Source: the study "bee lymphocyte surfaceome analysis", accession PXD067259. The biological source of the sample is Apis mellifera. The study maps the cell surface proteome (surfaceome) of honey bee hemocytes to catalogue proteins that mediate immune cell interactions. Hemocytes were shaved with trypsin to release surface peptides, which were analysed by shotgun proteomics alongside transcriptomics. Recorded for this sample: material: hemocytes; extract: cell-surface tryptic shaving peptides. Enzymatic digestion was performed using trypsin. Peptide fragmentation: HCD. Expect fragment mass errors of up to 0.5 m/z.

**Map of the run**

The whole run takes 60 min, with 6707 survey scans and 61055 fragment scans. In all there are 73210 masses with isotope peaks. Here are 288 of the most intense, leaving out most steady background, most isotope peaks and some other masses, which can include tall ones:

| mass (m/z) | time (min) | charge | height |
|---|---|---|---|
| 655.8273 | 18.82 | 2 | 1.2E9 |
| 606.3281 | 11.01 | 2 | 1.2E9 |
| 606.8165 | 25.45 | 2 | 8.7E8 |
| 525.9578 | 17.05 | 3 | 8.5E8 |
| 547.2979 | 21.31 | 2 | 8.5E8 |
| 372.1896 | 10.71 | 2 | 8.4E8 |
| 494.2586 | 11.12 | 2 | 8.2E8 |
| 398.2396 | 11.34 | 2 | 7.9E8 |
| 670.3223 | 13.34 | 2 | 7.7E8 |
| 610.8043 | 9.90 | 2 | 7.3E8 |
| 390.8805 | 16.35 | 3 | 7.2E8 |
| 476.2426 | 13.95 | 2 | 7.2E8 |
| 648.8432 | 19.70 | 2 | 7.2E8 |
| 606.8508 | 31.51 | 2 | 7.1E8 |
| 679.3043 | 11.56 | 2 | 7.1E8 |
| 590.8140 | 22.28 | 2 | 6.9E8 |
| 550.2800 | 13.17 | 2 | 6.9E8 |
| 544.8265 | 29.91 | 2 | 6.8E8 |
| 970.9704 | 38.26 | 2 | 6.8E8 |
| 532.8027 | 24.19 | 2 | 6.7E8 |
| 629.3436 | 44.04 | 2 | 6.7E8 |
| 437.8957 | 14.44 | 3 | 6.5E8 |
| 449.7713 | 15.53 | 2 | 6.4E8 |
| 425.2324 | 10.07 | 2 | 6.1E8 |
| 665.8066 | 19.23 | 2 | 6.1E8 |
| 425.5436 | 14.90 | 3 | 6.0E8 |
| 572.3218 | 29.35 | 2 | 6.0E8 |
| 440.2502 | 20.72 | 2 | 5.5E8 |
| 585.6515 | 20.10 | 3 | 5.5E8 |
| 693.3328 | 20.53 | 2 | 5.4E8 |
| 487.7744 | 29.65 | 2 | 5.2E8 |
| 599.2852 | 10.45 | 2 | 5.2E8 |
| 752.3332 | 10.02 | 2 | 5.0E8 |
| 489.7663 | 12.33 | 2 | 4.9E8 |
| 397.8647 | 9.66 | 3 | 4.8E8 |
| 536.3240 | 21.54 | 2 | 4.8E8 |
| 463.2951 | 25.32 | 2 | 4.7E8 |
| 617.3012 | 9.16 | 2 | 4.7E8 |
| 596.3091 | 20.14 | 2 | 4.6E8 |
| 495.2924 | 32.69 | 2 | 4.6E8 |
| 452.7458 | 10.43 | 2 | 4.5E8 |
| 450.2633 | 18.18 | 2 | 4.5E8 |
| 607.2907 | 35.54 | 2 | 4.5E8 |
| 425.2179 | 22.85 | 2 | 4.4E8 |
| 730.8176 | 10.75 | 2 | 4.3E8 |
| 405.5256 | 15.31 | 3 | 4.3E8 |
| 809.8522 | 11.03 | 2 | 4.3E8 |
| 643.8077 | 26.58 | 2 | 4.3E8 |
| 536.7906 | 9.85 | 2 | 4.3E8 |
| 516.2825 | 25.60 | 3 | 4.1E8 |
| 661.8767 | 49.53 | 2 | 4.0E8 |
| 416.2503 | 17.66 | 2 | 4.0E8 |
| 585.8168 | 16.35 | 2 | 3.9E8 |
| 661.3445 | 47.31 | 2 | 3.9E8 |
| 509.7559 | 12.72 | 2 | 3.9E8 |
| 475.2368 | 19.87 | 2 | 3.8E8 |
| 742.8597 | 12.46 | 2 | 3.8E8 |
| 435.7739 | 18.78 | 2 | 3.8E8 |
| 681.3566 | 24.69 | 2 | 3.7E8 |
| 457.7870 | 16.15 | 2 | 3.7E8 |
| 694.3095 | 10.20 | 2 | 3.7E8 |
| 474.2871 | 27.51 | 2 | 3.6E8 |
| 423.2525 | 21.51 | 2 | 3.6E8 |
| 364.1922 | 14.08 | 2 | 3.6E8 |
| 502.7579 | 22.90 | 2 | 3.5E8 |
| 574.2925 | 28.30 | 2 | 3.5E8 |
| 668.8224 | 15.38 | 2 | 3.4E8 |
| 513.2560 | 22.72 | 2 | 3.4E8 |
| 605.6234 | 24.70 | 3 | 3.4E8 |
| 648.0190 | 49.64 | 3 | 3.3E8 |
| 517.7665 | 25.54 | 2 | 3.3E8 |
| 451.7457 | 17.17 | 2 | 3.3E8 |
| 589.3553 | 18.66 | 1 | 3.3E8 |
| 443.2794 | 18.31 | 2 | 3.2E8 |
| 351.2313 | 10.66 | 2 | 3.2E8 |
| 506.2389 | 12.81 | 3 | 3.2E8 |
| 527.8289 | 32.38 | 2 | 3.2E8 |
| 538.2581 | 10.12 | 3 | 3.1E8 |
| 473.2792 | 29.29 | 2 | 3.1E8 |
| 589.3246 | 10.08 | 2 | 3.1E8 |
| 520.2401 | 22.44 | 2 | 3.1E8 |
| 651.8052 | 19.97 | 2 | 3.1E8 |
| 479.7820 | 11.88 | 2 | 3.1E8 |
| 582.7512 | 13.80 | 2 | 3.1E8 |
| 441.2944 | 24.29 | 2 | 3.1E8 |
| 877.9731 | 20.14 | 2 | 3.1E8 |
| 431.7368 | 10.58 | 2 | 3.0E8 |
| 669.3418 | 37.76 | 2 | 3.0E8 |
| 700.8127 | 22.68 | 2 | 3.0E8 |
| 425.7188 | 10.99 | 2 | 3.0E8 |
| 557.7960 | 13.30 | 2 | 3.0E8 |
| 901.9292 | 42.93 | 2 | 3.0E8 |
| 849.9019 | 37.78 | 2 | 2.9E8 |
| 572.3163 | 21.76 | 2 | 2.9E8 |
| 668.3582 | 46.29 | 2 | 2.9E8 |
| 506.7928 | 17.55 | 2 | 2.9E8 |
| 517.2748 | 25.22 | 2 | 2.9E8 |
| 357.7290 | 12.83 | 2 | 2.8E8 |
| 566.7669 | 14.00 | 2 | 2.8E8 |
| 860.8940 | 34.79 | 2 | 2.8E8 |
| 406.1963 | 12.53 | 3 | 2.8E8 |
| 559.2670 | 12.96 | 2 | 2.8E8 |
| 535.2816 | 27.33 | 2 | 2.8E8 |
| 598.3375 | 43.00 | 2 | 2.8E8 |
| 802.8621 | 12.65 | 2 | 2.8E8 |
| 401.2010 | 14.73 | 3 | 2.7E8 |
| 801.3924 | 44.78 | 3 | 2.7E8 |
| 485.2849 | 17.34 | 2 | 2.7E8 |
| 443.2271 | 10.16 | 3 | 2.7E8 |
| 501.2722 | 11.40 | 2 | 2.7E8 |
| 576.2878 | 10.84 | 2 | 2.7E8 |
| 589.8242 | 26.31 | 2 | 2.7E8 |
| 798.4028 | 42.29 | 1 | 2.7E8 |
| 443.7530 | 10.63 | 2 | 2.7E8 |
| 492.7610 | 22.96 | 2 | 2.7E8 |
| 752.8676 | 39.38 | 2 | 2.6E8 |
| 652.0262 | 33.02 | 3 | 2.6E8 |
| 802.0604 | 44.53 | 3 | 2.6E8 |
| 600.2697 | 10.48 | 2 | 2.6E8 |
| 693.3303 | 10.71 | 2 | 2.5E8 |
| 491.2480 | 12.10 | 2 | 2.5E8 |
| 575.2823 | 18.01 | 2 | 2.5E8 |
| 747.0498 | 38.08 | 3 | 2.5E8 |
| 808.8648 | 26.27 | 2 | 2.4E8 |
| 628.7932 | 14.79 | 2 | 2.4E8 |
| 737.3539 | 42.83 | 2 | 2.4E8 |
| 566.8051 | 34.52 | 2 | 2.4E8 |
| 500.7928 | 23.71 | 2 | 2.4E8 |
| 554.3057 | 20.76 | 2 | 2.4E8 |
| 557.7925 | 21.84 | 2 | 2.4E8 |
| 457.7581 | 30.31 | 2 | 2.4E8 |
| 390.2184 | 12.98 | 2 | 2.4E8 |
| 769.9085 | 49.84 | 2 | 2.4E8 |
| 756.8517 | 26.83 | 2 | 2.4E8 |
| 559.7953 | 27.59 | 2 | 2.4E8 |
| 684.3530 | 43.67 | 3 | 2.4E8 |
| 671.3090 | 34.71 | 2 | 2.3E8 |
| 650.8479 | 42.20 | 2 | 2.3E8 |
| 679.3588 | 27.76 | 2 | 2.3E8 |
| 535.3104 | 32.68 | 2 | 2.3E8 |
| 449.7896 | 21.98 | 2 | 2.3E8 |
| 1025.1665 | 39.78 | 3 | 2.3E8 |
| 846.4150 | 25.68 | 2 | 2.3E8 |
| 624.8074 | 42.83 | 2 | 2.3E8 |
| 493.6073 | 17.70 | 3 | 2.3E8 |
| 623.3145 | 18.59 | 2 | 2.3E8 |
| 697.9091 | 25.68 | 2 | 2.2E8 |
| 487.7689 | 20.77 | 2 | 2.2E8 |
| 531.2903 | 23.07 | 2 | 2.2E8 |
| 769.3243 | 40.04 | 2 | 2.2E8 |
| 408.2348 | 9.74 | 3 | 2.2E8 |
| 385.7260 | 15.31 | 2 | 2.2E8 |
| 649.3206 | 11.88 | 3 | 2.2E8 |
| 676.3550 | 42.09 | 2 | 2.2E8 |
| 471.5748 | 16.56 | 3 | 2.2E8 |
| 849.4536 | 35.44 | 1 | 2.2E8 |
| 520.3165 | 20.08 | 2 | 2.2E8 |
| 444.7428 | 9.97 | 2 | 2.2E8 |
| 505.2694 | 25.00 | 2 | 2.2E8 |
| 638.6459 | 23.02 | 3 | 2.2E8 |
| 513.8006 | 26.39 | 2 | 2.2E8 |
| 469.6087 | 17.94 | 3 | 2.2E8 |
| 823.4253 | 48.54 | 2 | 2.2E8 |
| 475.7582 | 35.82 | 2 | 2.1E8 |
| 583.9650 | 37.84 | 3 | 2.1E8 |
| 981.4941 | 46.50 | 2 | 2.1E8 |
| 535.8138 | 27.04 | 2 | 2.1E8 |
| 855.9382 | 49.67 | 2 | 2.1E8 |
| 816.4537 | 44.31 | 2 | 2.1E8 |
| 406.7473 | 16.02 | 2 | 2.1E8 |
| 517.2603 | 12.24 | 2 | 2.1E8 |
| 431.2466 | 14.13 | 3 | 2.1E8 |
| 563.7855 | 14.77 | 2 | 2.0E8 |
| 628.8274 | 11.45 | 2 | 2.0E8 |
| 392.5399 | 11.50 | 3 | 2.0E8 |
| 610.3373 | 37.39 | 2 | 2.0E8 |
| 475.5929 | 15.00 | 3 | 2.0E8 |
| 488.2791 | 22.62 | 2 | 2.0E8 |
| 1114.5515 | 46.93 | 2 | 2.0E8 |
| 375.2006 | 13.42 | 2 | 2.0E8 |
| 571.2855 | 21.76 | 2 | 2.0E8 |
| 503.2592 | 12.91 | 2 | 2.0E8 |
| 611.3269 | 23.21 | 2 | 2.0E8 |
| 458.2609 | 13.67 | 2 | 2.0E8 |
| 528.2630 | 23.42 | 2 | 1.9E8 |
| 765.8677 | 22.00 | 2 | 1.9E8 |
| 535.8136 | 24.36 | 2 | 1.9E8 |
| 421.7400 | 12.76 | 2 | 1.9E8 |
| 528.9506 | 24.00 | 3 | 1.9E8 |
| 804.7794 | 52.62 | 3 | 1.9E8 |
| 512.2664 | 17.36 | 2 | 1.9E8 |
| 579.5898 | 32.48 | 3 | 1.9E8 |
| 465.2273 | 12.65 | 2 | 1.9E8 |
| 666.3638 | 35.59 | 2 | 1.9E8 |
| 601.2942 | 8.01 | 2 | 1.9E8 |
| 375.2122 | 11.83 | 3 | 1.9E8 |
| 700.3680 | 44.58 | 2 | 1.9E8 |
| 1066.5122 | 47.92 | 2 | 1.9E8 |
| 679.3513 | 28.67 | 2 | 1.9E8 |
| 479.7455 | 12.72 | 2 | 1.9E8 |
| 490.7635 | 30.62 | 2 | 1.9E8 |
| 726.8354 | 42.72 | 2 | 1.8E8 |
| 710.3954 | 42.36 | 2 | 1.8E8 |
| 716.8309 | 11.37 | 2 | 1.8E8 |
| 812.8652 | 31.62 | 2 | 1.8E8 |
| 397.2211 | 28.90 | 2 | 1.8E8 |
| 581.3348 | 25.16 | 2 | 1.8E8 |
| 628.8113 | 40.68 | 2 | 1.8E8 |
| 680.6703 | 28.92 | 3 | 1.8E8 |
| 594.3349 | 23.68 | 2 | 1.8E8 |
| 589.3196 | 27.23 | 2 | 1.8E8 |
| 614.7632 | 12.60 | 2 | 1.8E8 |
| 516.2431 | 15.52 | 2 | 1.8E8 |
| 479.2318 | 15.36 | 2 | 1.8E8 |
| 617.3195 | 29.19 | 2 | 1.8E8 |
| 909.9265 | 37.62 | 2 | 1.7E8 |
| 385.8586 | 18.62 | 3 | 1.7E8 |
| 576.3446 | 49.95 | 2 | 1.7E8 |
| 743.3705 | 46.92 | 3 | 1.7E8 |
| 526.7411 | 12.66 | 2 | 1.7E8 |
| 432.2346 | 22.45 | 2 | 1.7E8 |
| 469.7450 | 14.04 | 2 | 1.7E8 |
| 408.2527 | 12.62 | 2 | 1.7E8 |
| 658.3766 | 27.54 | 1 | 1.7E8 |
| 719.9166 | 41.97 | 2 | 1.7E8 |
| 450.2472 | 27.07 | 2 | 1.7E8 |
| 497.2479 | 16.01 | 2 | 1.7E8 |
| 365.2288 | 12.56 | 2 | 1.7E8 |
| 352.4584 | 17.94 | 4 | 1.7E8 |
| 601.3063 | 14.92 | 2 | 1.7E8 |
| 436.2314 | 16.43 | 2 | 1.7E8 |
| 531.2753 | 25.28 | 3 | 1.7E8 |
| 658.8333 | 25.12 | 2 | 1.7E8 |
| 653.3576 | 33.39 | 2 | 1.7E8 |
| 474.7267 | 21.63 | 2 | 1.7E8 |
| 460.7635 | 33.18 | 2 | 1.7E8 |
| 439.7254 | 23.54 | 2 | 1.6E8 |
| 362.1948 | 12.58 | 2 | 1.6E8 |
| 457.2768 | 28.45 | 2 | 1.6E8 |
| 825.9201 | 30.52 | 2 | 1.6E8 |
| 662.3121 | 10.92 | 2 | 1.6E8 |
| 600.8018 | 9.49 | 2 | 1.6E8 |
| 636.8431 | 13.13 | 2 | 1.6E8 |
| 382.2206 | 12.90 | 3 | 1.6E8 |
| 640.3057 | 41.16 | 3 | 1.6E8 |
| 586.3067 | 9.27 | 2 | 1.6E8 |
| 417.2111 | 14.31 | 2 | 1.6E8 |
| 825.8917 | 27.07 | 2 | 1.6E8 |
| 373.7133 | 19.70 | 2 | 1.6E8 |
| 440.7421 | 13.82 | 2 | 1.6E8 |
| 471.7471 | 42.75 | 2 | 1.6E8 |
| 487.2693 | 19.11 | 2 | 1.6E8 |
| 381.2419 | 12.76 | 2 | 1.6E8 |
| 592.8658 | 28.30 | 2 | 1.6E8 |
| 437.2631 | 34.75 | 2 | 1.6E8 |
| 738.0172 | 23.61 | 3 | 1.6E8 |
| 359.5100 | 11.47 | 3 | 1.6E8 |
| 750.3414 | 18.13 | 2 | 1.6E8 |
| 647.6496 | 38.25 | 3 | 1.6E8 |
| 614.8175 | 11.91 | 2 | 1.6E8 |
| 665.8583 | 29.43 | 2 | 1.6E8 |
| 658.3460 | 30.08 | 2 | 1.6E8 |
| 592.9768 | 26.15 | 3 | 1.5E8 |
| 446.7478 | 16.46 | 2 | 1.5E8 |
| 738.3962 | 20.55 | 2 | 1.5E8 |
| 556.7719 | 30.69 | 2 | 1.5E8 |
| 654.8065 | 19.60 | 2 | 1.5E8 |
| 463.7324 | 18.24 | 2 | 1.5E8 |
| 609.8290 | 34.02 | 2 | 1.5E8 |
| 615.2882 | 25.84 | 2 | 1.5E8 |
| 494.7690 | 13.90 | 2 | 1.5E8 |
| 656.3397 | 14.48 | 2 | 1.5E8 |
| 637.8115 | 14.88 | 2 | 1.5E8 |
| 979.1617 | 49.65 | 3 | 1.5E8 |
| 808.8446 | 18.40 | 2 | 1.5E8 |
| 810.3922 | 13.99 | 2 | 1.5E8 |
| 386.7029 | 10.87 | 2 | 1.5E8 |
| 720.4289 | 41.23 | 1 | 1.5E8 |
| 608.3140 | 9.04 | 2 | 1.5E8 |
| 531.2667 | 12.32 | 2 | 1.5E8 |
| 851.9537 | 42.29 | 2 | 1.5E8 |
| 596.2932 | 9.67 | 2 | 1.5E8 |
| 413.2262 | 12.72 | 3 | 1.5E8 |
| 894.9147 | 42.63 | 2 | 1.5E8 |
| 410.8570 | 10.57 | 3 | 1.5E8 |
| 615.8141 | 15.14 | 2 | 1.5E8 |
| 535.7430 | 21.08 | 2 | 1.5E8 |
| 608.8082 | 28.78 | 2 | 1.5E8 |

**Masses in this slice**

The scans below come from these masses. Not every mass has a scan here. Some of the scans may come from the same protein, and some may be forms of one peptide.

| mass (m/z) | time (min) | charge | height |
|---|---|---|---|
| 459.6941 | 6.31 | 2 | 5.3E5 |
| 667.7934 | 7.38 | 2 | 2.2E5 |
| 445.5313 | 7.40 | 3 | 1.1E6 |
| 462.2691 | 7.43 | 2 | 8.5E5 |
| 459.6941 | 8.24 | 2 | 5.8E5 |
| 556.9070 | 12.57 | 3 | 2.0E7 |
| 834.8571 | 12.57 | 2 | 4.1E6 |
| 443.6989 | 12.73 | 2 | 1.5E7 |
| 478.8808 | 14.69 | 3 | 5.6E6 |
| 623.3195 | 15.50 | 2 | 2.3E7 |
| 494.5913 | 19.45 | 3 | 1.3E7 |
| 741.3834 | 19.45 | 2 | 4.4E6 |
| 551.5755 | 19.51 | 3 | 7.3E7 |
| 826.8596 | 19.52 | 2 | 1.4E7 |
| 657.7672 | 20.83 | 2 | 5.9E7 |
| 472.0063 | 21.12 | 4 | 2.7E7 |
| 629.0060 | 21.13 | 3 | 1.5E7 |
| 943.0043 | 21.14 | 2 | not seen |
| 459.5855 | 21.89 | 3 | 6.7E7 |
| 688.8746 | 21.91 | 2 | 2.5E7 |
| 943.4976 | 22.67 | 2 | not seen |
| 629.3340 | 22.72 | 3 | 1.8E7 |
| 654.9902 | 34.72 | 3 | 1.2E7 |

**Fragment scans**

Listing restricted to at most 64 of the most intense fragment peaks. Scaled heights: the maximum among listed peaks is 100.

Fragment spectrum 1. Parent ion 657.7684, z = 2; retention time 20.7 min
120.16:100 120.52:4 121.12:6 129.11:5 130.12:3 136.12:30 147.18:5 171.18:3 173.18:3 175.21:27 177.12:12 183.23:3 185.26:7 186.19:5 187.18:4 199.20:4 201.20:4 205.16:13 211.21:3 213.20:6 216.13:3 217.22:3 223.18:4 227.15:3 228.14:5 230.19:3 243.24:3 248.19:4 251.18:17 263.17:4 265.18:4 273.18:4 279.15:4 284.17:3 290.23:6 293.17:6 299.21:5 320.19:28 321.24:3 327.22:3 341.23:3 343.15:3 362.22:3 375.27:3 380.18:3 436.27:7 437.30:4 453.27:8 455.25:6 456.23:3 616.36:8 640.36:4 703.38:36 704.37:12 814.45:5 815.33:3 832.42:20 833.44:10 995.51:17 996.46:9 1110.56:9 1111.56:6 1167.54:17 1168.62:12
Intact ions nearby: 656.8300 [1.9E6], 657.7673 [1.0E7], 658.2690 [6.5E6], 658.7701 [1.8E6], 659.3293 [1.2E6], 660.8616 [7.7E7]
Interpreted peaks: 175.21 y1 +R; 290.23 y2 +D; 453.27 y3 +Y; 616.36 y4 +Y; 703.38 y5 +S; 832.42 y6 +E; 995.51 y7 +Y; 1110.56 y8 +D; 1167.54 y9 +G; 205.16 b2 +FG; 320.19 b3 +D; 273.18 y2-NH3; 436.27 y3-NH3; 814.45 y6-H2O; 177.12 a2; 455.25 a4; 136.12 imm(Y); 704.37 y5 M+1; 833.44 y6 M+1; 996.46 y7 M+1; 1111.56 y8 M+1; 1168.62 y9 M+1
Hits: {"FGDYESYYDR": "99%"}

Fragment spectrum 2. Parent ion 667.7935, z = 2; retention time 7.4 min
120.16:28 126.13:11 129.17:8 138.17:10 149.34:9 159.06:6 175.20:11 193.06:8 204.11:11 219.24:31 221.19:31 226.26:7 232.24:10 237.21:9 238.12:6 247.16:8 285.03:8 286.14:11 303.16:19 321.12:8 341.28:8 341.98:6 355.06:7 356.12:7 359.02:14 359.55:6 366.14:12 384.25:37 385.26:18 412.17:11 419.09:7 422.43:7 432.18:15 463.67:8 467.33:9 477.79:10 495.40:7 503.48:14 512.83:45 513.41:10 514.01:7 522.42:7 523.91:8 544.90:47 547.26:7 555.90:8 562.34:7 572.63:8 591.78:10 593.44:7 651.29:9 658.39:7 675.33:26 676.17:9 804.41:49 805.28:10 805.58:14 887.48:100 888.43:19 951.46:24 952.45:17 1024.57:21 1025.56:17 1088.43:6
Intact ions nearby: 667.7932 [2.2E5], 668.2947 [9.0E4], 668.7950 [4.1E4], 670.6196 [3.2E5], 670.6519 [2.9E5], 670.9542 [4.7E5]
Interpreted peaks: 175.20 y1 +R; 232.24 y2 +G; 303.16 y3 +A; 432.18 y4 +E; 675.33 y6 +NE; 804.41 y7 +E; 951.46 y8 +M[Oxidation]; 1088.43 y9 +H; 544.90 y9++; 247.16 b2 +FV; 384.25 b3 +H; 286.14 y3-NH3; 658.39 y6-NH3; 366.14 b3-H2O; 219.24 a2; 676.17 y6 M+1; 805.28 y7 M+1; 952.45 y8 M+1
Hits: {"FVHM[Oxidation]ENEEAGR": "99%"}

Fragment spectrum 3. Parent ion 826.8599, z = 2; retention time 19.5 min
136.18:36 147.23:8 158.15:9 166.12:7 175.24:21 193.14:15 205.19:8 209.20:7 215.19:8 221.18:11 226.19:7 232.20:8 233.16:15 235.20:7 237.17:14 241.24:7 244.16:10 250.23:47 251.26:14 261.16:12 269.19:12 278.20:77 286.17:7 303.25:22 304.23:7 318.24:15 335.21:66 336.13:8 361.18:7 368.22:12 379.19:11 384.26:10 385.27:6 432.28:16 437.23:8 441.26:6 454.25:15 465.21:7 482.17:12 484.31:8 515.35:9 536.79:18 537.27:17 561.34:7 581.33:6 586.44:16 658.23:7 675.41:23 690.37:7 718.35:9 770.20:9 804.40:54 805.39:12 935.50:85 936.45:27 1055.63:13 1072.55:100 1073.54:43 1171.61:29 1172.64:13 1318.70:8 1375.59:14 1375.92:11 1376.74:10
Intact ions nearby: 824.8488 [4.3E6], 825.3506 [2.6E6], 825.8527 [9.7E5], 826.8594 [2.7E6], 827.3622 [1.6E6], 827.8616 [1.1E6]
Compared with scan 2, this peptide measures about 318.13 Da heavier. The peaks in common include that scan's y1, y2, y3, y4, y6 and y7.
Interpreted peaks: 175.24 y1 +R; 232.20 y2 +G; 303.25 y3 +A; 432.28 y4 +E; 561.34 y5 +E; 675.41 y6 +N; 804.40 y7 +E; 935.50 y8 +M; 1072.55 y9 +H; 536.79 y9++; 1171.61 y10 +V; 586.44 y10++; 1318.70 y11 +F; 1375.59 y12 +G; 770.20 y13++ +Y; 278.20 b2 +NY; 335.21 b3 +G; 482.17 b4 +F; 581.33 b5 +V; 718.35 b6 +H; 158.15 y1-NH3; 215.19 y2-NH3; 286.17 y3-NH3; 261.16 b2-NH3; 318.24 b3-NH3; 465.21 b4-NH3; 250.23 a2; 454.25 a4; 690.37 a6; 136.18 imm(Y); 805.39 y7 M+1; 936.45 y8 M+1; 1073.54 y9 M+1; 1172.64 y10 M+1
Hits: {"NYGFVHMENEEAGR": "99%"}

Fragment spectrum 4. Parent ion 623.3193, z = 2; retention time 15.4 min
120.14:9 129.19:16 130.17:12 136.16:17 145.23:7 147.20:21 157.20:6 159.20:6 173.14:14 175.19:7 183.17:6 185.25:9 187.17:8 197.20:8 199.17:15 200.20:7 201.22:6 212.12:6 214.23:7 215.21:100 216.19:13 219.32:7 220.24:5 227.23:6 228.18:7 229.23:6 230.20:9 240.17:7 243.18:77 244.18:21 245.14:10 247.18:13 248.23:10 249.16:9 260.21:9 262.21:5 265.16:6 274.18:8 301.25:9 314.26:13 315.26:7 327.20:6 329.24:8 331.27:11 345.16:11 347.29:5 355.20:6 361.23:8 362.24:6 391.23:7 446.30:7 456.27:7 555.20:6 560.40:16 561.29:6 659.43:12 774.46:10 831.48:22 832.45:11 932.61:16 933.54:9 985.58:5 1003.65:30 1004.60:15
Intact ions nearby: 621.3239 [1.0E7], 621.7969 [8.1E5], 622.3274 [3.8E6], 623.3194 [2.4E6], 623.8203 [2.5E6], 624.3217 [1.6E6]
Interpreted peaks: 147.20 y1 +K; 260.21 y2 +I; 331.27 y3 +A; 446.30 y4 +D; 560.40 y5 +N; 659.43 y6 +V; 774.46 y7 +D; 831.48 y8 +G; 932.61 y9 +T; 1003.65 y10 +A; 243.18 b2 +LE; 314.26 b3 +A; 129.19 y1-H2O; 985.58 y10-H2O; 215.21 a2; 561.29 y5 M+1; 832.45 y8 M+1; 933.54 y9 M+1; 1004.60 y10 M+1
Hits: {"LEATGDVNDAIK": "99%"}

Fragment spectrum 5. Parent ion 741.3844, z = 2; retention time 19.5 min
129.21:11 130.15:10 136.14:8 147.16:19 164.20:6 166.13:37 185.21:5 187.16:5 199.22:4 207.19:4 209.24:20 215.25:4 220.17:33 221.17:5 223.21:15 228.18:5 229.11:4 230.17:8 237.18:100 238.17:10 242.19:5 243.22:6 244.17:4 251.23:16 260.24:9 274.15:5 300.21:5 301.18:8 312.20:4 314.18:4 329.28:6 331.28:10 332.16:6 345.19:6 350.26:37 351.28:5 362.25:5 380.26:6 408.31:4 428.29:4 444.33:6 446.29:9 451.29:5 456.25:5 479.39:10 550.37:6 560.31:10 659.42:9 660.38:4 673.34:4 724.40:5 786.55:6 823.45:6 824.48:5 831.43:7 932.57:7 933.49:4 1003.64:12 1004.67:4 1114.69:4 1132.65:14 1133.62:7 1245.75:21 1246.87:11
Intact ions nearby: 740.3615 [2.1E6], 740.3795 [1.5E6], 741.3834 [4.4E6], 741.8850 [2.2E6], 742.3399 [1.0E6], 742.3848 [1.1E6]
Compared with scan 4, the neutral mass is about 236.13 Da heavier. Recurring here: scan 4's y2, y3, y4, y5, y6, y8, y9 and y10. Shifted by that mass: that scan's b2 to 479.39 (b4 here), b3 to 550.37 (b5 here).
Interpreted peaks: 147.16 y1 +K; 260.24 y2 +I; 331.28 y3 +A; 446.29 y4 +D; 560.31 y5 +N; 659.42 y6 +V; 831.43 y8 +GD; 932.57 y9 +T; 1003.64 y10 +A; 1132.65 y11 +E; 1245.75 y12 +L; 237.18 b2 +VH; 350.26 b3 +L; 479.39 b4 +E; 550.37 b5 +A; 823.45 b8 +TGD; 129.21 y1-H2O; 242.19 y2-H2O; 243.22 y2-NH3; 314.18 y3-NH3; 428.29 y4-H2O; 220.17 b2-NH3; 209.24 a2; 451.29 a4; 351.28 b3 M+1; 660.38 y6 M+1; 933.49 y9 M+1; 1004.67 y10 M+1; 1246.87 y12 M+1
Hits: {"VHLEATGDVNDAIK": "99%"}

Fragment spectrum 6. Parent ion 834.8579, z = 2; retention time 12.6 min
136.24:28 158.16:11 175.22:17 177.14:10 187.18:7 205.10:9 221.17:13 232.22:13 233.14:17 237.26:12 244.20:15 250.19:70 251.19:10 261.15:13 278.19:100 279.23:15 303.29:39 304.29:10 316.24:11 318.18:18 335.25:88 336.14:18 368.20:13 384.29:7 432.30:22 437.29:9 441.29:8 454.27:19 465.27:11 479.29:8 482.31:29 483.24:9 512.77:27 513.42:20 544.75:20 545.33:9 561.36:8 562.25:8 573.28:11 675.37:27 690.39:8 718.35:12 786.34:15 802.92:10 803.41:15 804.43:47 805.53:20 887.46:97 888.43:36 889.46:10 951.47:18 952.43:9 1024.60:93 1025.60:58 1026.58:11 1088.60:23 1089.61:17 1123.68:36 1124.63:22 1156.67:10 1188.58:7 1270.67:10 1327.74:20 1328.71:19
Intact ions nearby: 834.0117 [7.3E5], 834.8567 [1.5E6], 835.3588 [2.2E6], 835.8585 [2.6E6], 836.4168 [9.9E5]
Relative to scan 3, this peptide measures about 16.00 Da heavier. Recurring here: scan 3's b6, y1, y2, y3, y4, y5, y6 and y7. Moved by the same mass, divided by the ion's charge: that scan's y8 to 951.47, y9 to 1088.60, y9++ to 544.75.
Interpreted peaks: 175.22 y1 +R; 232.22 y2 +G; 303.29 y3 +A; 432.30 y4 +E; 561.36 y5 +E; 675.37 y6 +N; 804.43 y7 +E; 951.47 y8 +M[Oxidation]; 1088.60 y9 +H; 544.75 y9++; 278.19 b2 +NY; 335.25 b3 +G; 482.31 b4 +F; 718.35 b6 +VH; 158.16 y1-NH3; 261.15 b2-NH3; 318.18 b3-NH3; 465.27 b4-NH3; 250.19 a2; 454.27 a4; 690.39 a6; 136.24 imm(Y); 483.24 b4 M+1; 805.53 y7 M+1; 952.43 y8 M+1; 1089.61 y9 M+1
Hits: {"NYGFVHM[Oxidation]ENEEAGR": "99%"}

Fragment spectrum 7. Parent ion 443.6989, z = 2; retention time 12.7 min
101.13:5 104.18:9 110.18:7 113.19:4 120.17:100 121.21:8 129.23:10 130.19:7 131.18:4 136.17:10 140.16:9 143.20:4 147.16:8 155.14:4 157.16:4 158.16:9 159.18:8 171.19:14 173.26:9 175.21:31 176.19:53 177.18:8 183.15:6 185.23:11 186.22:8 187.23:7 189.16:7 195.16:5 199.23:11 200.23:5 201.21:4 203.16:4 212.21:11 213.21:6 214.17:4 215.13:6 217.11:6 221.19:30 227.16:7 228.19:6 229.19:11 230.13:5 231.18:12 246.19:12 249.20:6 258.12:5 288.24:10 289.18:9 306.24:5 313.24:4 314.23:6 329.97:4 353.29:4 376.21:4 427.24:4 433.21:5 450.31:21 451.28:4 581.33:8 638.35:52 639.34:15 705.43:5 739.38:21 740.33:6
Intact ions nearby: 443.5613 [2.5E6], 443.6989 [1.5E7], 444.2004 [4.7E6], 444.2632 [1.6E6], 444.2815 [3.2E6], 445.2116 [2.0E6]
Interpreted peaks: 175.21 y1 +R; 450.31 y4 +GSM; 638.35 y6 +GM; 739.38 y7 +T; 249.20 b2 +FT; 157.16 y1-H2O; 158.16 y1-NH3; 376.21 y3-NH3; 433.21 y4-NH3; 231.18 b2-H2O; 221.19 a2; 288.24 b3-H2O or y2-H2O; 581.33 y5 or b6; 104.18 imm(M); 451.28 y4 M+1; 639.34 y6 M+1; 740.33 y7 M+1
Hits: {"FTGMGSMR": "99%"}

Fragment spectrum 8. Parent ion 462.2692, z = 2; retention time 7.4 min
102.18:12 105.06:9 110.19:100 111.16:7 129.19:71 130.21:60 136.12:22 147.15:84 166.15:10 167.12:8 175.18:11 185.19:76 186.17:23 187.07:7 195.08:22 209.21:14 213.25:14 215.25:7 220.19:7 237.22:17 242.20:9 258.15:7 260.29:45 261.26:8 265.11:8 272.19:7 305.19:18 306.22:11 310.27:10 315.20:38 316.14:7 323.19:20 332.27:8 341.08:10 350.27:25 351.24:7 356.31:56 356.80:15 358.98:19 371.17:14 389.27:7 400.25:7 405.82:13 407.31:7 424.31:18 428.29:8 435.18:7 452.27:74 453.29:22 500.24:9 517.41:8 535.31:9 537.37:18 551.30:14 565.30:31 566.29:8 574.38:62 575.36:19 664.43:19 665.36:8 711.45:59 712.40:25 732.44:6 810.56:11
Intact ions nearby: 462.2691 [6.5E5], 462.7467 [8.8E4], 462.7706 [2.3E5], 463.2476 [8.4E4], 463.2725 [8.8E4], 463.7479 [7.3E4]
Interpreted peaks: 147.15 y1 +K; 260.29 y2 +I; 574.38 y5 +GQE; 711.45 y6 +H; 356.31 y6++; 810.56 y7 +V; 405.82 y7++; 213.25 b2 +IV; 350.27 b3 +H; 407.31 b4 +G; 535.31 b5 +Q; 664.43 b6 +E; 129.19 y1-H2O; 242.20 y2-H2O; 332.27 b3-H2O; 185.19 a2; 110.19 imm(H); 351.24 b3 M+1; 575.36 y5 M+1; 665.36 b6 M+1; 712.40 y6 M+1
Hits: {"IVHGQEIK": "99%"}

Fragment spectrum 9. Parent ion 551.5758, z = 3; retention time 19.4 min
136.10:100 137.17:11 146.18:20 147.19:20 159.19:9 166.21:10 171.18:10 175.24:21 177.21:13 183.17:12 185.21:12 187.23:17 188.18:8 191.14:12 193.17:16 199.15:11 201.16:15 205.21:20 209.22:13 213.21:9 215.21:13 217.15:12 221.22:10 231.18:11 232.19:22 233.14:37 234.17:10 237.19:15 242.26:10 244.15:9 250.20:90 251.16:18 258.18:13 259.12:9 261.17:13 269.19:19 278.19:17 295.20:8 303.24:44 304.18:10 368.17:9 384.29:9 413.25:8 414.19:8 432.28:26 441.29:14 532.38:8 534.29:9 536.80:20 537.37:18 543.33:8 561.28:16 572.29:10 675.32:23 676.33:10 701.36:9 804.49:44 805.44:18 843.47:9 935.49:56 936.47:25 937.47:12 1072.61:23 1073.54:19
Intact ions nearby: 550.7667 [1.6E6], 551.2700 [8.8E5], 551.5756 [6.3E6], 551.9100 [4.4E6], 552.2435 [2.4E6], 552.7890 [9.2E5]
Same neutral mass as scan 3, at another charge and at about the same time. Recurring here: scan 3's y3, y4, y5, y6, y7, y8, y9 and y9++.
Interpreted peaks: 175.24 y1 +R; 232.19 y2 +G; 303.24 y3 +A; 432.28 y4 +E; 561.28 y5 +E; 675.32 y6 +N; 804.49 y7 +E; 935.49 y8 +M; 1072.61 y9 +H; 536.80 y9++; 278.19 b2 +NY; 215.21 y2-NH3; 543.33 y5-H2O; 261.17 b2-NH3; 701.36 b6-NH3; 250.20 a2; 136.10 imm(Y); 676.33 y6 M+1; 805.44 y7 M+1; 936.47 y8 M+1; 1073.54 y9 M+1
Hits: {"NYGFVHMENEEAGR": "99%"}

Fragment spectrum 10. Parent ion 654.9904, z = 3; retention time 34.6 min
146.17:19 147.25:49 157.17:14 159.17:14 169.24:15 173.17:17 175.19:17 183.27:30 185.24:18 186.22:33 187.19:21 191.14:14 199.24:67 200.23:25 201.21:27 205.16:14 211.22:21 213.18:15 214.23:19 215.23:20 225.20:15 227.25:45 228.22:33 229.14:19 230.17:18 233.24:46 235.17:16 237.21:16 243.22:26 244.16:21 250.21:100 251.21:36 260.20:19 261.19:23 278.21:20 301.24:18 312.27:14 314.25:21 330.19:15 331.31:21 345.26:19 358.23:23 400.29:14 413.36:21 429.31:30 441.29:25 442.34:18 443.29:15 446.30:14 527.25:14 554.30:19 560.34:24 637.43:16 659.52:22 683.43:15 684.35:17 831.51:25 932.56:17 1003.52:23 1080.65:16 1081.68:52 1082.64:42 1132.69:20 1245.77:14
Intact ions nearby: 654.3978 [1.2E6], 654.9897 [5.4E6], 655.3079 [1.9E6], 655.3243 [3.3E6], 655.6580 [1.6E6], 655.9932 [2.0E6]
Relative to scan 5, this peptide measures about 481.20 Da heavier. Recurring here: that scan's y1, y3, y4, y5, y6, y9, y10 and y12.
Interpreted peaks: 147.25 y1 +K; 331.31 y3 +AI; 446.30 y4 +D; 560.34 y5 +N; 659.52 y6 +V; 932.56 y9 +TGD; 1003.52 y10 +A; 1245.77 y12 +LE; 278.21 b2 +NY; 243.22 y2-NH3; 314.25 y3-NH3; 429.31 y4-NH3; 261.19 b2-NH3; 250.21 a2; 260.20 y2 or b2-H2O; 831.51 y8 or b7; 1132.69 y11 or b10
Hits: {"NYGFVHLEATGDVNDAIK": "99%"}

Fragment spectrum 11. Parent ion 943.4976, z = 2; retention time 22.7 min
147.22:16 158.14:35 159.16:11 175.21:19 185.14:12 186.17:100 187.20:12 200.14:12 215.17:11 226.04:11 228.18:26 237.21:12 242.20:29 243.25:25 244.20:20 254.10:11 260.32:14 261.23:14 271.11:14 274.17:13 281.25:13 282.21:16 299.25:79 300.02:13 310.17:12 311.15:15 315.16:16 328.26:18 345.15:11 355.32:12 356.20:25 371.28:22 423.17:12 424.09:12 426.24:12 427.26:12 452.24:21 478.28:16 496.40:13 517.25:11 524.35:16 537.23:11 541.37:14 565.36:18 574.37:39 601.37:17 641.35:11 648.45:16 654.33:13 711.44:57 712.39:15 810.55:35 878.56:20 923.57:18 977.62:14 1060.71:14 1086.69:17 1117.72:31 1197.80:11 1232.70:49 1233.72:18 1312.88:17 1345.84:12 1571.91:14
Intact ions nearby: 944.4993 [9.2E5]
Compared with scan 8, this peptide measures about 962.46 Da heavier. The peaks in common include scan 8's y1, y2, y5, y6 and y7. Moved by the same mass: that scan's b3 to 1312.88 (b12 here).
Interpreted peaks: 147.22 y1 +K; 260.32 y2 +I; 517.25 y4 +QE; 574.37 y5 +G; 711.44 y6 +H; 810.55 y7 +V; 923.57 y8 +I; 1060.71 y9 +H; 1117.72 y10 +G; 1232.70 y11 +N[Deamidated]; 1345.84 y12 +L; 186.17 b2 +NA; 299.25 b3 +I; 427.26 b4 +Q; 541.37 b5 +N; 654.33 b6 +L; 1312.88 b12; 242.20 y2-H2O; 371.28 y3-H2O; 281.25 b3-H2O; 282.21 b3-NH3; 524.35 b5-NH3; 158.14 a2; 712.39 y6 M+1; 1233.72 y11 M+1
Hits: {"NAIQNLN[Deamidated]GHIVHGQEIK": "99%"}

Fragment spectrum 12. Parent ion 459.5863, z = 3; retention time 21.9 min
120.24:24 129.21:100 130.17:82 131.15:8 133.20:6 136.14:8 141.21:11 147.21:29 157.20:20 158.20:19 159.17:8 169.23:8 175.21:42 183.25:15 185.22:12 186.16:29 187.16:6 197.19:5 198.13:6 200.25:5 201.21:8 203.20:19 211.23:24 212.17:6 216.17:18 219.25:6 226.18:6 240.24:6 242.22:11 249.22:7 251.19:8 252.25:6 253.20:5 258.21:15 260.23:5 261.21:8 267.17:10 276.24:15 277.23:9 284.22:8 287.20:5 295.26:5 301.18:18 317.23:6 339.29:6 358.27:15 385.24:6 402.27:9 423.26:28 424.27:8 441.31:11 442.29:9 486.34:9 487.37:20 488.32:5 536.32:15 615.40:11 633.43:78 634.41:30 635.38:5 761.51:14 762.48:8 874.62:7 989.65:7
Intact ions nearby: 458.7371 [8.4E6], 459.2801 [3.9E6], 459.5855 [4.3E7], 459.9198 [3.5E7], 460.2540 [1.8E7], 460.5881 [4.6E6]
Interpreted peaks: 147.21 y1 +K; 276.24 y2 +E; 423.26 y3 +F; 536.32 y4 +L; 633.43 y5 +P; 761.51 y6 +K; 874.62 y7 +I; 989.65 y8 +D; 203.20 b2 +TT; 317.23 b3 +N; 129.21 y1-H2O; 258.21 y2-H2O; 615.40 y5-H2O; 185.22 b2-H2O; 175.21 a2; 486.34 y8-H2O++ or b5-NH3; 120.24 imm(F); 424.27 y3 M+1; 634.41 y5 M+1; 762.48 y6 M+1
Hits: {"TTNADIKPLFEK": "99%"}

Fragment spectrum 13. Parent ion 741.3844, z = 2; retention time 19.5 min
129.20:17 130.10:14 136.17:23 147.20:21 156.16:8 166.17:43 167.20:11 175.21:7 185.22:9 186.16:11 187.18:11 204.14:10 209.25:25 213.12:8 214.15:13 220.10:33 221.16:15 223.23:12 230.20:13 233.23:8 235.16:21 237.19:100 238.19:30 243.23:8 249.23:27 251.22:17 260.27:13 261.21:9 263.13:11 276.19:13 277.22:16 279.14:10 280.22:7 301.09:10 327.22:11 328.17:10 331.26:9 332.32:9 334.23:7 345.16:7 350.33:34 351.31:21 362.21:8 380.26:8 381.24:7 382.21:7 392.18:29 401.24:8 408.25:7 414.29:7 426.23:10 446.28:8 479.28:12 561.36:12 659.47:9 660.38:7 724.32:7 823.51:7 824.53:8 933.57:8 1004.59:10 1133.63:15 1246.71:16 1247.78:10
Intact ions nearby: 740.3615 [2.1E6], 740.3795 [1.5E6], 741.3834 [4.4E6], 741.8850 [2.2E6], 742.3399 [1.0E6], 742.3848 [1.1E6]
The same precursor as scan 5 and at about the same time. The peaks in common include scan 5's b3, b4, b8, y1, y2, y3, y4 and y6.
Interpreted peaks: 147.20 y1 +K; 260.27 y2 +I; 331.26 y3 +A; 446.28 y4 +D; 659.47 y6 +VN; 237.19 b2 +VH; 350.33 b3 +L; 479.28 b4 +E; 823.51 b8; 129.20 y1-H2O; 243.23 y2-NH3; 1133.63 b11-H2O; 209.25 a2
Hits: {"VHLEATGDVNDAIK": "99%"}

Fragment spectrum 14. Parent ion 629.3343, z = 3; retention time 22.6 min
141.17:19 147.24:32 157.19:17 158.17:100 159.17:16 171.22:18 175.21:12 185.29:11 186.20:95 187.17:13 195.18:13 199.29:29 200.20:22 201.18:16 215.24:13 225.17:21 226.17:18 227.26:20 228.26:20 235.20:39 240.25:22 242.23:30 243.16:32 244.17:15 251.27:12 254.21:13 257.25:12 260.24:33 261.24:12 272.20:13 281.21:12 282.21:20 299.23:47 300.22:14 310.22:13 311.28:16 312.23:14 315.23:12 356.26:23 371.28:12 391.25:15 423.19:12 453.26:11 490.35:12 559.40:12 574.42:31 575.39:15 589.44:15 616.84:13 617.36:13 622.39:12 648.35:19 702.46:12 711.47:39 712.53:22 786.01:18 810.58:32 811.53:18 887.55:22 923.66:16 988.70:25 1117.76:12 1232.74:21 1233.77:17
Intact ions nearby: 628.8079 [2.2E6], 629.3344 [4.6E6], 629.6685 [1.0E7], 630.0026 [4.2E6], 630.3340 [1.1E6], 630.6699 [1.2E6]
The same neutral mass as scan 11, at another charge and at about the same time. Shared peaks include that scan's y1, y2, y5, y6, y7, y8, y10 and y11.
Interpreted peaks: 147.24 y1 +K; 260.24 y2 +I; 195.18 y3++ +E; 574.42 y5 +GQ; 711.47 y6 +H; 356.26 y6++; 810.58 y7 +V; 923.66 y8 +I; 1117.76 y10 +GH; 559.40 y10++; 1232.74 y11 +N[Deamidated]; 616.84 y11++; 186.20 b2 +NA; 299.23 b3 +I; 242.23 y2-H2O; 371.28 y3-H2O; 281.21 b3-H2O; 282.21 b3-NH3; 158.17 a2; 575.39 y5 M+1; 712.53 y6 M+1; 811.53 y7 M+1; 1233.77 y11 M+1
Hits: {"NAIQNLN[Deamidated]GHIVHGQEIK": "98%"}

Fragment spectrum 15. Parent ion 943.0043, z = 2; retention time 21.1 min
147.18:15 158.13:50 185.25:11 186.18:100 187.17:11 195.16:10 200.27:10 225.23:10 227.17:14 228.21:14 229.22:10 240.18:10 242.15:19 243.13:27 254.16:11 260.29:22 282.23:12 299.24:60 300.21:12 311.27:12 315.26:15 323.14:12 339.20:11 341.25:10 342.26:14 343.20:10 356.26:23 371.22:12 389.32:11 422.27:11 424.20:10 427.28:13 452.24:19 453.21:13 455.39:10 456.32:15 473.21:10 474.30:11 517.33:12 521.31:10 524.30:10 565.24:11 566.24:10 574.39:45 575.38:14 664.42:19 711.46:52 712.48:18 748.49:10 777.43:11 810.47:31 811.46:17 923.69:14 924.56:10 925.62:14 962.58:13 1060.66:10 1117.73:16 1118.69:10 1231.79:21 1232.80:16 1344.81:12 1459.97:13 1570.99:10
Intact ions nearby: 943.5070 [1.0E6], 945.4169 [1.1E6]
Relative to scan 11, the neutral mass is about 0.99 Da lighter. The peaks in common include that scan's y2, y4, y5, y6, y7, y8, y9 and y10.
Interpreted peaks: 147.18 y1 +K; 260.29 y2 +I; 389.32 y3 +E; 517.33 y4 +Q; 574.39 y5 +G; 711.46 y6 +H; 810.47 y7 +V; 923.69 y8 +I; 1060.66 y9 +H; 1117.73 y10 +G; 1231.79 y11 +N; 1344.81 y12 +L; 186.18 b2 +NA; 299.24 b3 +I; 427.28 b4 +Q; 962.58 b9; 282.23 b3-NH3; 524.30 b5-NH3; 158.13 a2; 575.38 y5 M+1; 712.48 y6 M+1; 811.46 y7 M+1; 924.56 y8 M+1; 1118.69 y10 M+1; 1232.80 y11 M+1
Hits: {"NAIQNLNGHIVHGQEIK": "99%"}

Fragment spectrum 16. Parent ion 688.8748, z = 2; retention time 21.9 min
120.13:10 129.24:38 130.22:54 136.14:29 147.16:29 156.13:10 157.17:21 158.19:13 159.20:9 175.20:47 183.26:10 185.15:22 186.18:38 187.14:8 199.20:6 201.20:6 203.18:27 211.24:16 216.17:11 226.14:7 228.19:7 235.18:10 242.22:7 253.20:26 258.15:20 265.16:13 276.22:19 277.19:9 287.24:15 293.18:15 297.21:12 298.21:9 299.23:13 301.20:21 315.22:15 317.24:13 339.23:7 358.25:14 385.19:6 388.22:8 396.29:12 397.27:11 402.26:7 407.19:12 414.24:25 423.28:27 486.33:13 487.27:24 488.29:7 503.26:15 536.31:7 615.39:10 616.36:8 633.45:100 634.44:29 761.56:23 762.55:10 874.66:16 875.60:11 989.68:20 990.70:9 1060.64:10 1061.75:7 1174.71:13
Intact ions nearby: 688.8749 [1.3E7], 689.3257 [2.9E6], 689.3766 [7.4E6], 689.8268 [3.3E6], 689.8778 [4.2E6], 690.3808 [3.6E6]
Same neutral mass as scan 12, at another charge and at about the same time. Recurring here: scan 12's y1, y2, y3, y4, y5, y6, y7 and y8.
Interpreted peaks: 147.16 y1 +K; 276.22 y2 +E; 423.28 y3 +F; 536.31 y4 +L; 633.45 y5 +P; 761.56 y6 +K; 874.66 y7 +I; 989.68 y8 +D; 1060.64 y9 +A; 1174.71 y10 +N; 203.18 b2 +TT; 317.24 b3 +N; 388.22 b4 +A; 503.26 b5 +D; 129.24 y1-H2O; 615.39 y5-H2O; 185.15 b2-H2O; 299.23 b3-H2O; 175.20 a2; 486.33 b5-NH3 or y8-H2O++; 120.13 imm(F); 634.44 y5 M+1; 762.55 y6 M+1; 875.60 y7 M+1; 990.70 y8 M+1; 1061.75 y9 M+1
Hits: {"TTNADIKPLFEK": "99%"}

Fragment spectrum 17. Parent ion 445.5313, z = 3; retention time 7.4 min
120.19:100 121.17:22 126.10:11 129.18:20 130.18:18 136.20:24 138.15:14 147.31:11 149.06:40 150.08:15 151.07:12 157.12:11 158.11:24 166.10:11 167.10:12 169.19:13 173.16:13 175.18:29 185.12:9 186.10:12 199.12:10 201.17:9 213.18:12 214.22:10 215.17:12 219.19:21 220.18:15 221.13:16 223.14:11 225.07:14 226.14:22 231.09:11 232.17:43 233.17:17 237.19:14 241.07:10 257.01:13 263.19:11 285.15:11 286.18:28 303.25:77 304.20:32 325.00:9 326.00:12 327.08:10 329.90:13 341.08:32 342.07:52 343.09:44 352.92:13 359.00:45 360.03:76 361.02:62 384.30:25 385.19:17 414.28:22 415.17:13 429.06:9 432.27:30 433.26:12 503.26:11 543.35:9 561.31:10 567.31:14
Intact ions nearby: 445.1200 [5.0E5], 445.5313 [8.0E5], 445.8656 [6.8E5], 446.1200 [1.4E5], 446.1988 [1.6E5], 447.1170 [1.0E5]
The same neutral mass as scan 2, at another charge and at about the same time. Recurring here: that scan's b3, y1, y2, y3 and y4.
Interpreted peaks: 175.18 y1 +R; 232.17 y2 +G; 303.25 y3 +A; 432.27 y4 +E; 561.31 y5 +E; 384.30 b3 +FVH; 157.12 y1-H2O; 158.11 y1-NH3; 215.17 y2-NH3; 286.18 y3-NH3; 414.28 y4-H2O; 219.19 a2; 120.19 imm(F)
Hits: {"FVHM[Oxidation]ENEEAGR": "99%"}

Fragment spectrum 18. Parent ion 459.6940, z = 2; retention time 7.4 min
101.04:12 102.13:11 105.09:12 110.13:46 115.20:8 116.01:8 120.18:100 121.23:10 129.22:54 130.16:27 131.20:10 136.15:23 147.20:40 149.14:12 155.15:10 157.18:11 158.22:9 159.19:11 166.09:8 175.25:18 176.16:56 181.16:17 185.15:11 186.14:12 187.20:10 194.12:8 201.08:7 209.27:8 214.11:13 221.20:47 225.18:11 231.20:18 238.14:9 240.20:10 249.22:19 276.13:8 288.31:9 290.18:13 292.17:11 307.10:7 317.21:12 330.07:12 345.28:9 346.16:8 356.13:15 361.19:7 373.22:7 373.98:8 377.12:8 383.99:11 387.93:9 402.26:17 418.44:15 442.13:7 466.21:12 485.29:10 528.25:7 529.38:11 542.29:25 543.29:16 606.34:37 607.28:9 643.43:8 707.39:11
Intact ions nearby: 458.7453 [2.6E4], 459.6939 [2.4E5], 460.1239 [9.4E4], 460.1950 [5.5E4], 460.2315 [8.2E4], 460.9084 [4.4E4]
Interpreted peaks: 175.25 y1 +R; 466.21 y4 +GSM[Oxidation]; 307.10 y5++ +M[Oxidation]; 249.22 b2 +FT; 157.18 y1-H2O; 231.20 b2-H2O; 288.31 b3-H2O; 221.20 a2
Hits: {"FTGM[Oxidation]GSM[Oxidation]R": "98%"}

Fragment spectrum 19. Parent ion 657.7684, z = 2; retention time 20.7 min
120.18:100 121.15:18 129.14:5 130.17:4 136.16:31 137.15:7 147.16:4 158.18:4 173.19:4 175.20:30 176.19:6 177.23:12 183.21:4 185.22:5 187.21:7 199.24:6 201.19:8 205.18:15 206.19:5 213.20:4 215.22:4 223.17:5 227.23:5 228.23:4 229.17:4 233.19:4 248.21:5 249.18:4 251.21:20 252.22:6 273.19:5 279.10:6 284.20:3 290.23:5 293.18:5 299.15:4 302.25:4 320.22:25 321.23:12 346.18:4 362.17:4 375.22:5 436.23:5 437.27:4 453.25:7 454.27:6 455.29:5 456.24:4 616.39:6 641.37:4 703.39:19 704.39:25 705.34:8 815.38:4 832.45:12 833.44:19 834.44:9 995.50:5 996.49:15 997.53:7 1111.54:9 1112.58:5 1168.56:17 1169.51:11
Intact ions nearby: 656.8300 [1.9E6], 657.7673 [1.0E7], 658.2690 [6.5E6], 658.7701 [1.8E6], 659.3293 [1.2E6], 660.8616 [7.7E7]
The same precursor as scan 1 and at about the same time. The peaks in common include scan 1's b3, y1, y2, y3, y4, y5, y6 and y7.
Interpreted peaks: 175.20 y1 +R; 290.23 y2 +D; 453.25 y3 +Y; 616.39 y4 +Y; 703.39 y5 +S; 832.45 y6 +E; 995.50 y7 +Y; 205.18 b2 +FG; 320.22 b3 +D; 158.18 y1-NH3; 273.19 y2-NH3; 436.23 y3-NH3; 815.38 y6-NH3; 187.21 b2-H2O; 302.25 b3-H2O; 177.23 a2; 136.16 imm(Y)
Hits: {"FGDYESYYDR": "99%"}

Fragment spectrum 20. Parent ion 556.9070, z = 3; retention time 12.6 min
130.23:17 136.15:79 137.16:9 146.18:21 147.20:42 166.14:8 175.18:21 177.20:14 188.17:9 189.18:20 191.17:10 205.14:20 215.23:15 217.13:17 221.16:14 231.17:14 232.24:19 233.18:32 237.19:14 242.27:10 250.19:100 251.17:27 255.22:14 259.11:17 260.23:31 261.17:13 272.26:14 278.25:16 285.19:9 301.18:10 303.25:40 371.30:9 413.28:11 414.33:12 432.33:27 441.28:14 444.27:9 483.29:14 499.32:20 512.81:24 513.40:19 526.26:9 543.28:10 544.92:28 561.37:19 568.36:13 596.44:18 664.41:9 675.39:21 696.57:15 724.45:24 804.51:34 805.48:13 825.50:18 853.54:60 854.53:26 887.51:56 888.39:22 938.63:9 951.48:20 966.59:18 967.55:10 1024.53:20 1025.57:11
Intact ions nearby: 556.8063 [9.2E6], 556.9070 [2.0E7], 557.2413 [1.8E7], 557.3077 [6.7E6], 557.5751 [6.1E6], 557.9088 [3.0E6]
Same neutral mass as scan 6, in a different charge state and at about the same time. Recurring here: that scan's y2, y3, y4, y5, y6, y7, y8 and y9++.
Interpreted peaks: 175.18 y1 +R; 232.24 y2 +G; 303.25 y3 +A; 432.33 y4 +E; 561.37 y5 +E; 675.39 y6 +N; 804.51 y7 +E; 951.48 y8 +M[Oxidation]; 544.92 y9++ +H; 696.57 y12++ +GFV; 278.25 b2 +NY; 215.23 y2-NH3; 414.33 y4-H2O; 260.23 b2-H2O; 250.19 a2; 136.15 imm(Y); 805.48 y7 M+1
Hits: {"NYGFVHM[Oxidation]ENEEAGR": "99%"}

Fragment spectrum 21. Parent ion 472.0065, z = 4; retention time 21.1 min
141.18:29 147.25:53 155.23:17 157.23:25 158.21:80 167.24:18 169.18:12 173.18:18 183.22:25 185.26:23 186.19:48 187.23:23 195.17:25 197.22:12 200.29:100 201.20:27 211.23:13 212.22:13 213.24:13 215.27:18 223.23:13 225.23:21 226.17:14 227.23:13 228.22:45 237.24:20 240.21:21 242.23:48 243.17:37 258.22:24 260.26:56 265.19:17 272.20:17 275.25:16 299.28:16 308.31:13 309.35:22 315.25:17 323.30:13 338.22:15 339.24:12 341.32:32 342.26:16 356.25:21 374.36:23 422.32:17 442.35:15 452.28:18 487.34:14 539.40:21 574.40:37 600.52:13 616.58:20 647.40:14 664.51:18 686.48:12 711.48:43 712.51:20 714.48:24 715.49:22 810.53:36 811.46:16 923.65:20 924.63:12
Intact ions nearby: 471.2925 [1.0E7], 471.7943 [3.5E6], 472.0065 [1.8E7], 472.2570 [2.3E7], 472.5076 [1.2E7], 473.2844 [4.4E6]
Same neutral mass as scan 15, at another charge and at about the same time. Shared peaks include that scan's b2, b3, y1, y2, y5, y6, y7 and y8.
Interpreted peaks: 147.25 y1 +K; 260.26 y2 +I; 195.17 y3++ +E; 574.40 y5 +GQ; 711.48 y6 +H; 356.25 y6++; 810.53 y7 +V; 923.65 y8 +I; 616.58 y11++ +NGH; 186.19 b2 +NA; 299.28 b3 +I; 242.23 y2-H2O; 169.18 b2-NH3; 158.21 a2; 712.51 y6 M+1; 811.46 y7 M+1; 924.63 y8 M+1
Hits: {"NAIQNLNGHIVHGQEIK": "99%"}

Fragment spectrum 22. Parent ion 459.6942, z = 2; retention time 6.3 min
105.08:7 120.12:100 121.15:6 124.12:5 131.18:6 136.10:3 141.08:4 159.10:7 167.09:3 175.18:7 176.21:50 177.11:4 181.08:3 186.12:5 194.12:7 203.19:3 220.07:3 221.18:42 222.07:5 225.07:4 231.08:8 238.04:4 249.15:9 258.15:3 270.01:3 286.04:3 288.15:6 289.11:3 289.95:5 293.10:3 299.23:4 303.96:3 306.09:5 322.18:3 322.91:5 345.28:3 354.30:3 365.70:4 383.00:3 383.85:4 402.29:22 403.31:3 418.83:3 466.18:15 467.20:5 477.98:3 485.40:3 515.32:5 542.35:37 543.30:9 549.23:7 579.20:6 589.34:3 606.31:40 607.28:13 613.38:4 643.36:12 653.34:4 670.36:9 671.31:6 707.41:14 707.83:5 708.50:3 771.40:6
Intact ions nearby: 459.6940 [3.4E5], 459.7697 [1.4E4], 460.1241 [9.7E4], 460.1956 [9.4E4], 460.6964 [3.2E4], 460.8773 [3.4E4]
Same precursor as scan 18. Recurring here: scan 18's b2, y1 and y4.
Interpreted peaks: 175.18 y1 +R; 322.18 y2 +M[Oxidation]; 466.18 y4 +GS; 613.38 y5 +M[Oxidation]; 670.36 y6 +G; 771.40 y7 +T; 249.15 b2 +FT; 231.08 b2-H2O; 288.15 b3-H2O; 579.20 b6-H2O; 221.18 a2; 467.20 y4 M+1
Hits: {"FTGM[Oxidation]GSM[Oxidation]R": "99%"}

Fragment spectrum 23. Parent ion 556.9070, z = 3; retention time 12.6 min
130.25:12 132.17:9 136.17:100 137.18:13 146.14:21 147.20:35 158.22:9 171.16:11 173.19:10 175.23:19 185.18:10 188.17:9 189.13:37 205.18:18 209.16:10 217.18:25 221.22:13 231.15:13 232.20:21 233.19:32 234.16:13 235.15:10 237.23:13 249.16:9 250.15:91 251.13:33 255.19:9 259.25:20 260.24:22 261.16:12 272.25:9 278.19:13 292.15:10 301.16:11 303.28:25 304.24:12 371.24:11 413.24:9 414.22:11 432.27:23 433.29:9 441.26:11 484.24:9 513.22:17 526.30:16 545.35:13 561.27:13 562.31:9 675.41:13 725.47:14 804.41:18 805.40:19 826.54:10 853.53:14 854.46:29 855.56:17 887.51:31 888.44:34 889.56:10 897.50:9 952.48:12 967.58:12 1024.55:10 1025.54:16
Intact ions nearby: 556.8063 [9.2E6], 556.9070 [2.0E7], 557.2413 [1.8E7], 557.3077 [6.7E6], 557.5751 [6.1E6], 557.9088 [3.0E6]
The same precursor as scan 20 and at about the same time. Shared peaks include scan 20's b2, y1, y2, y3, y4, y5, y6 and y7.
Interpreted peaks: 175.23 y1 +R; 232.20 y2 +G; 303.28 y3 +A; 432.27 y4 +E; 561.27 y5 +E; 675.41 y6 +N; 804.41 y7 +E; 278.19 b2 +NY; 414.22 y4-H2O; 250.15 a2; 136.17 imm(Y)
Hits: {"NYGFVHM[Oxidation]ENEEAGR": "99%"}

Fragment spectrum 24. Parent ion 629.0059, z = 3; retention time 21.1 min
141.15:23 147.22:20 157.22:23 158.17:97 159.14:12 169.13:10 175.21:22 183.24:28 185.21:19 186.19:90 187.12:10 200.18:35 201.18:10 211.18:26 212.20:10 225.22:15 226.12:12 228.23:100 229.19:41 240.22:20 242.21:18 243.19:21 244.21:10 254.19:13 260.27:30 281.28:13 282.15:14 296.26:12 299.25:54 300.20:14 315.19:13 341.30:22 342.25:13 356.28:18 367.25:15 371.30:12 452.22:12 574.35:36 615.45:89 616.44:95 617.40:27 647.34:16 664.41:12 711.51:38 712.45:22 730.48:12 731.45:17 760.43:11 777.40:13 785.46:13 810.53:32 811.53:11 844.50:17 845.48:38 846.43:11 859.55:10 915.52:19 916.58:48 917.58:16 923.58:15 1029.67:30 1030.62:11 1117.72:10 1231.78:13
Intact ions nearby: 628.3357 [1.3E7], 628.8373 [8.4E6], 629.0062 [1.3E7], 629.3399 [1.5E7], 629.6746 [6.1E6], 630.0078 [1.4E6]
The same neutral mass as scan 21, in a different charge state and at about the same time. The peaks in common include that scan's y1, y2, y5, y6, y6++, y7, y8 and y11++.
Interpreted peaks: 147.22 y1 +K; 260.27 y2 +I; 574.35 y5 +GQE; 711.51 y6 +H; 356.28 y6++; 810.53 y7 +V; 923.58 y8 +I; 1117.72 y10 +GH; 1231.78 y11 +N; 616.44 y11++; 186.19 b2 +NA; 299.25 b3 +I; 371.30 y3-H2O; 169.13 b2-NH3; 281.28 b3-H2O; 158.17 a2; 712.45 y6 M+1; 811.53 y7 M+1
Hits: {"NAIQNLNGHIVHGQEIK": "99%"}

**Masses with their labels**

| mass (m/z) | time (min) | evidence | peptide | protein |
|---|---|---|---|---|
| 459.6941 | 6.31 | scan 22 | FTGM[Oxidation]GSM[Oxidation]R | RNA-binding protein lark isoform X2 (A0A7M7IJH1) |
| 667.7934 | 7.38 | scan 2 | FVHM[Oxidation]ENEEAGR | RNA-binding protein lark isoform X2 (A0A7M7IJH1) |
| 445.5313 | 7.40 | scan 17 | FVHM[Oxidation]ENEEAGR | RNA-binding protein lark isoform X2 (A0A7M7IJH1) |
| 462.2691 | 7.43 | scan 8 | IVHGQEIK | RNA-binding protein lark isoform X2 (A0A7M7IJH1) |
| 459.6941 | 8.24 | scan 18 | FTGM[Oxidation]GSM[Oxidation]R | RNA-binding protein lark isoform X2 (A0A7M7IJH1) |
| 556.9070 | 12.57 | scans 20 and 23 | NYGFVHM[Oxidation]ENEEAGR | RNA-binding protein lark isoform X2 (A0A7M7IJH1) |
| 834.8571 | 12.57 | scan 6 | NYGFVHM[Oxidation]ENEEAGR | RNA-binding protein lark isoform X2 (A0A7M7IJH1) |
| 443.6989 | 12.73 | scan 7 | FTGMGSMR | RNA-binding protein lark isoform X2 (A0A7M7IJH1) |
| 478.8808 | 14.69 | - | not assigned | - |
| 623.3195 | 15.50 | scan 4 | LEATGDVNDAIK | RNA-binding protein lark isoform X2 (A0A7M7IJH1) |
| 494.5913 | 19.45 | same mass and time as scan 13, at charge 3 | VHLEATGDVNDAIK | RNA-binding protein lark isoform X2 (A0A7M7IJH1) |
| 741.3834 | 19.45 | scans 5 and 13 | VHLEATGDVNDAIK | RNA-binding protein lark isoform X2 (A0A7M7IJH1) |
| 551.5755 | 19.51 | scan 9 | NYGFVHMENEEAGR | RNA-binding protein lark isoform X2 (A0A7M7IJH1) |
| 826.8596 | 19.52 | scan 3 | NYGFVHMENEEAGR | RNA-binding protein lark isoform X2 (A0A7M7IJH1) |
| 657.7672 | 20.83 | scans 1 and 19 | FGDYESYYDR | RNA-binding protein lark isoform X2 (A0A7M7IJH1) |
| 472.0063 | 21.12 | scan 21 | NAIQNLNGHIVHGQEIK | RNA-binding protein lark isoform X2 (A0A7M7IJH1) |
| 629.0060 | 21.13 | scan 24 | NAIQNLNGHIVHGQEIK | RNA-binding protein lark isoform X2 (A0A7M7IJH1) |
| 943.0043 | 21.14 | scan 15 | NAIQNLNGHIVHGQEIK | RNA-binding protein lark isoform X2 (A0A7M7IJH1) |
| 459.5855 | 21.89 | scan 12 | TTNADIKPLFEK | RNA-binding protein lark isoform X2 (A0A7M7IJH1) |
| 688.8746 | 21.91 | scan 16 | TTNADIKPLFEK | RNA-binding protein lark isoform X2 (A0A7M7IJH1) |
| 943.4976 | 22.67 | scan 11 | NAIQNLN[Deamidated]GHIVHGQEIK | RNA-binding protein lark isoform X2 (A0A7M7IJH1) |
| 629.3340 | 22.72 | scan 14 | NAIQNLN[Deamidated]GHIVHGQEIK | RNA-binding protein lark isoform X2 (A0A7M7IJH1) |
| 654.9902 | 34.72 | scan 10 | NYGFVHLEATGDVNDAIK | RNA-binding protein lark isoform X2 (A0A7M7IJH1) |

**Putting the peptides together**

- Scans 1, 2, 3, 4, 5, 6, 7, 8, 9, 10, 11, 12, 13, 14, 15, 16, 17, 18, 19, 20, 21, 22, 23 and 24: 10 peptides of RNA-binding protein lark isoform X2 (LOC551446, A0A7M7IJH1). These scans cover residues 21-32, 44-74, 123-140, 229-238 and 252-259 of its 318 residues.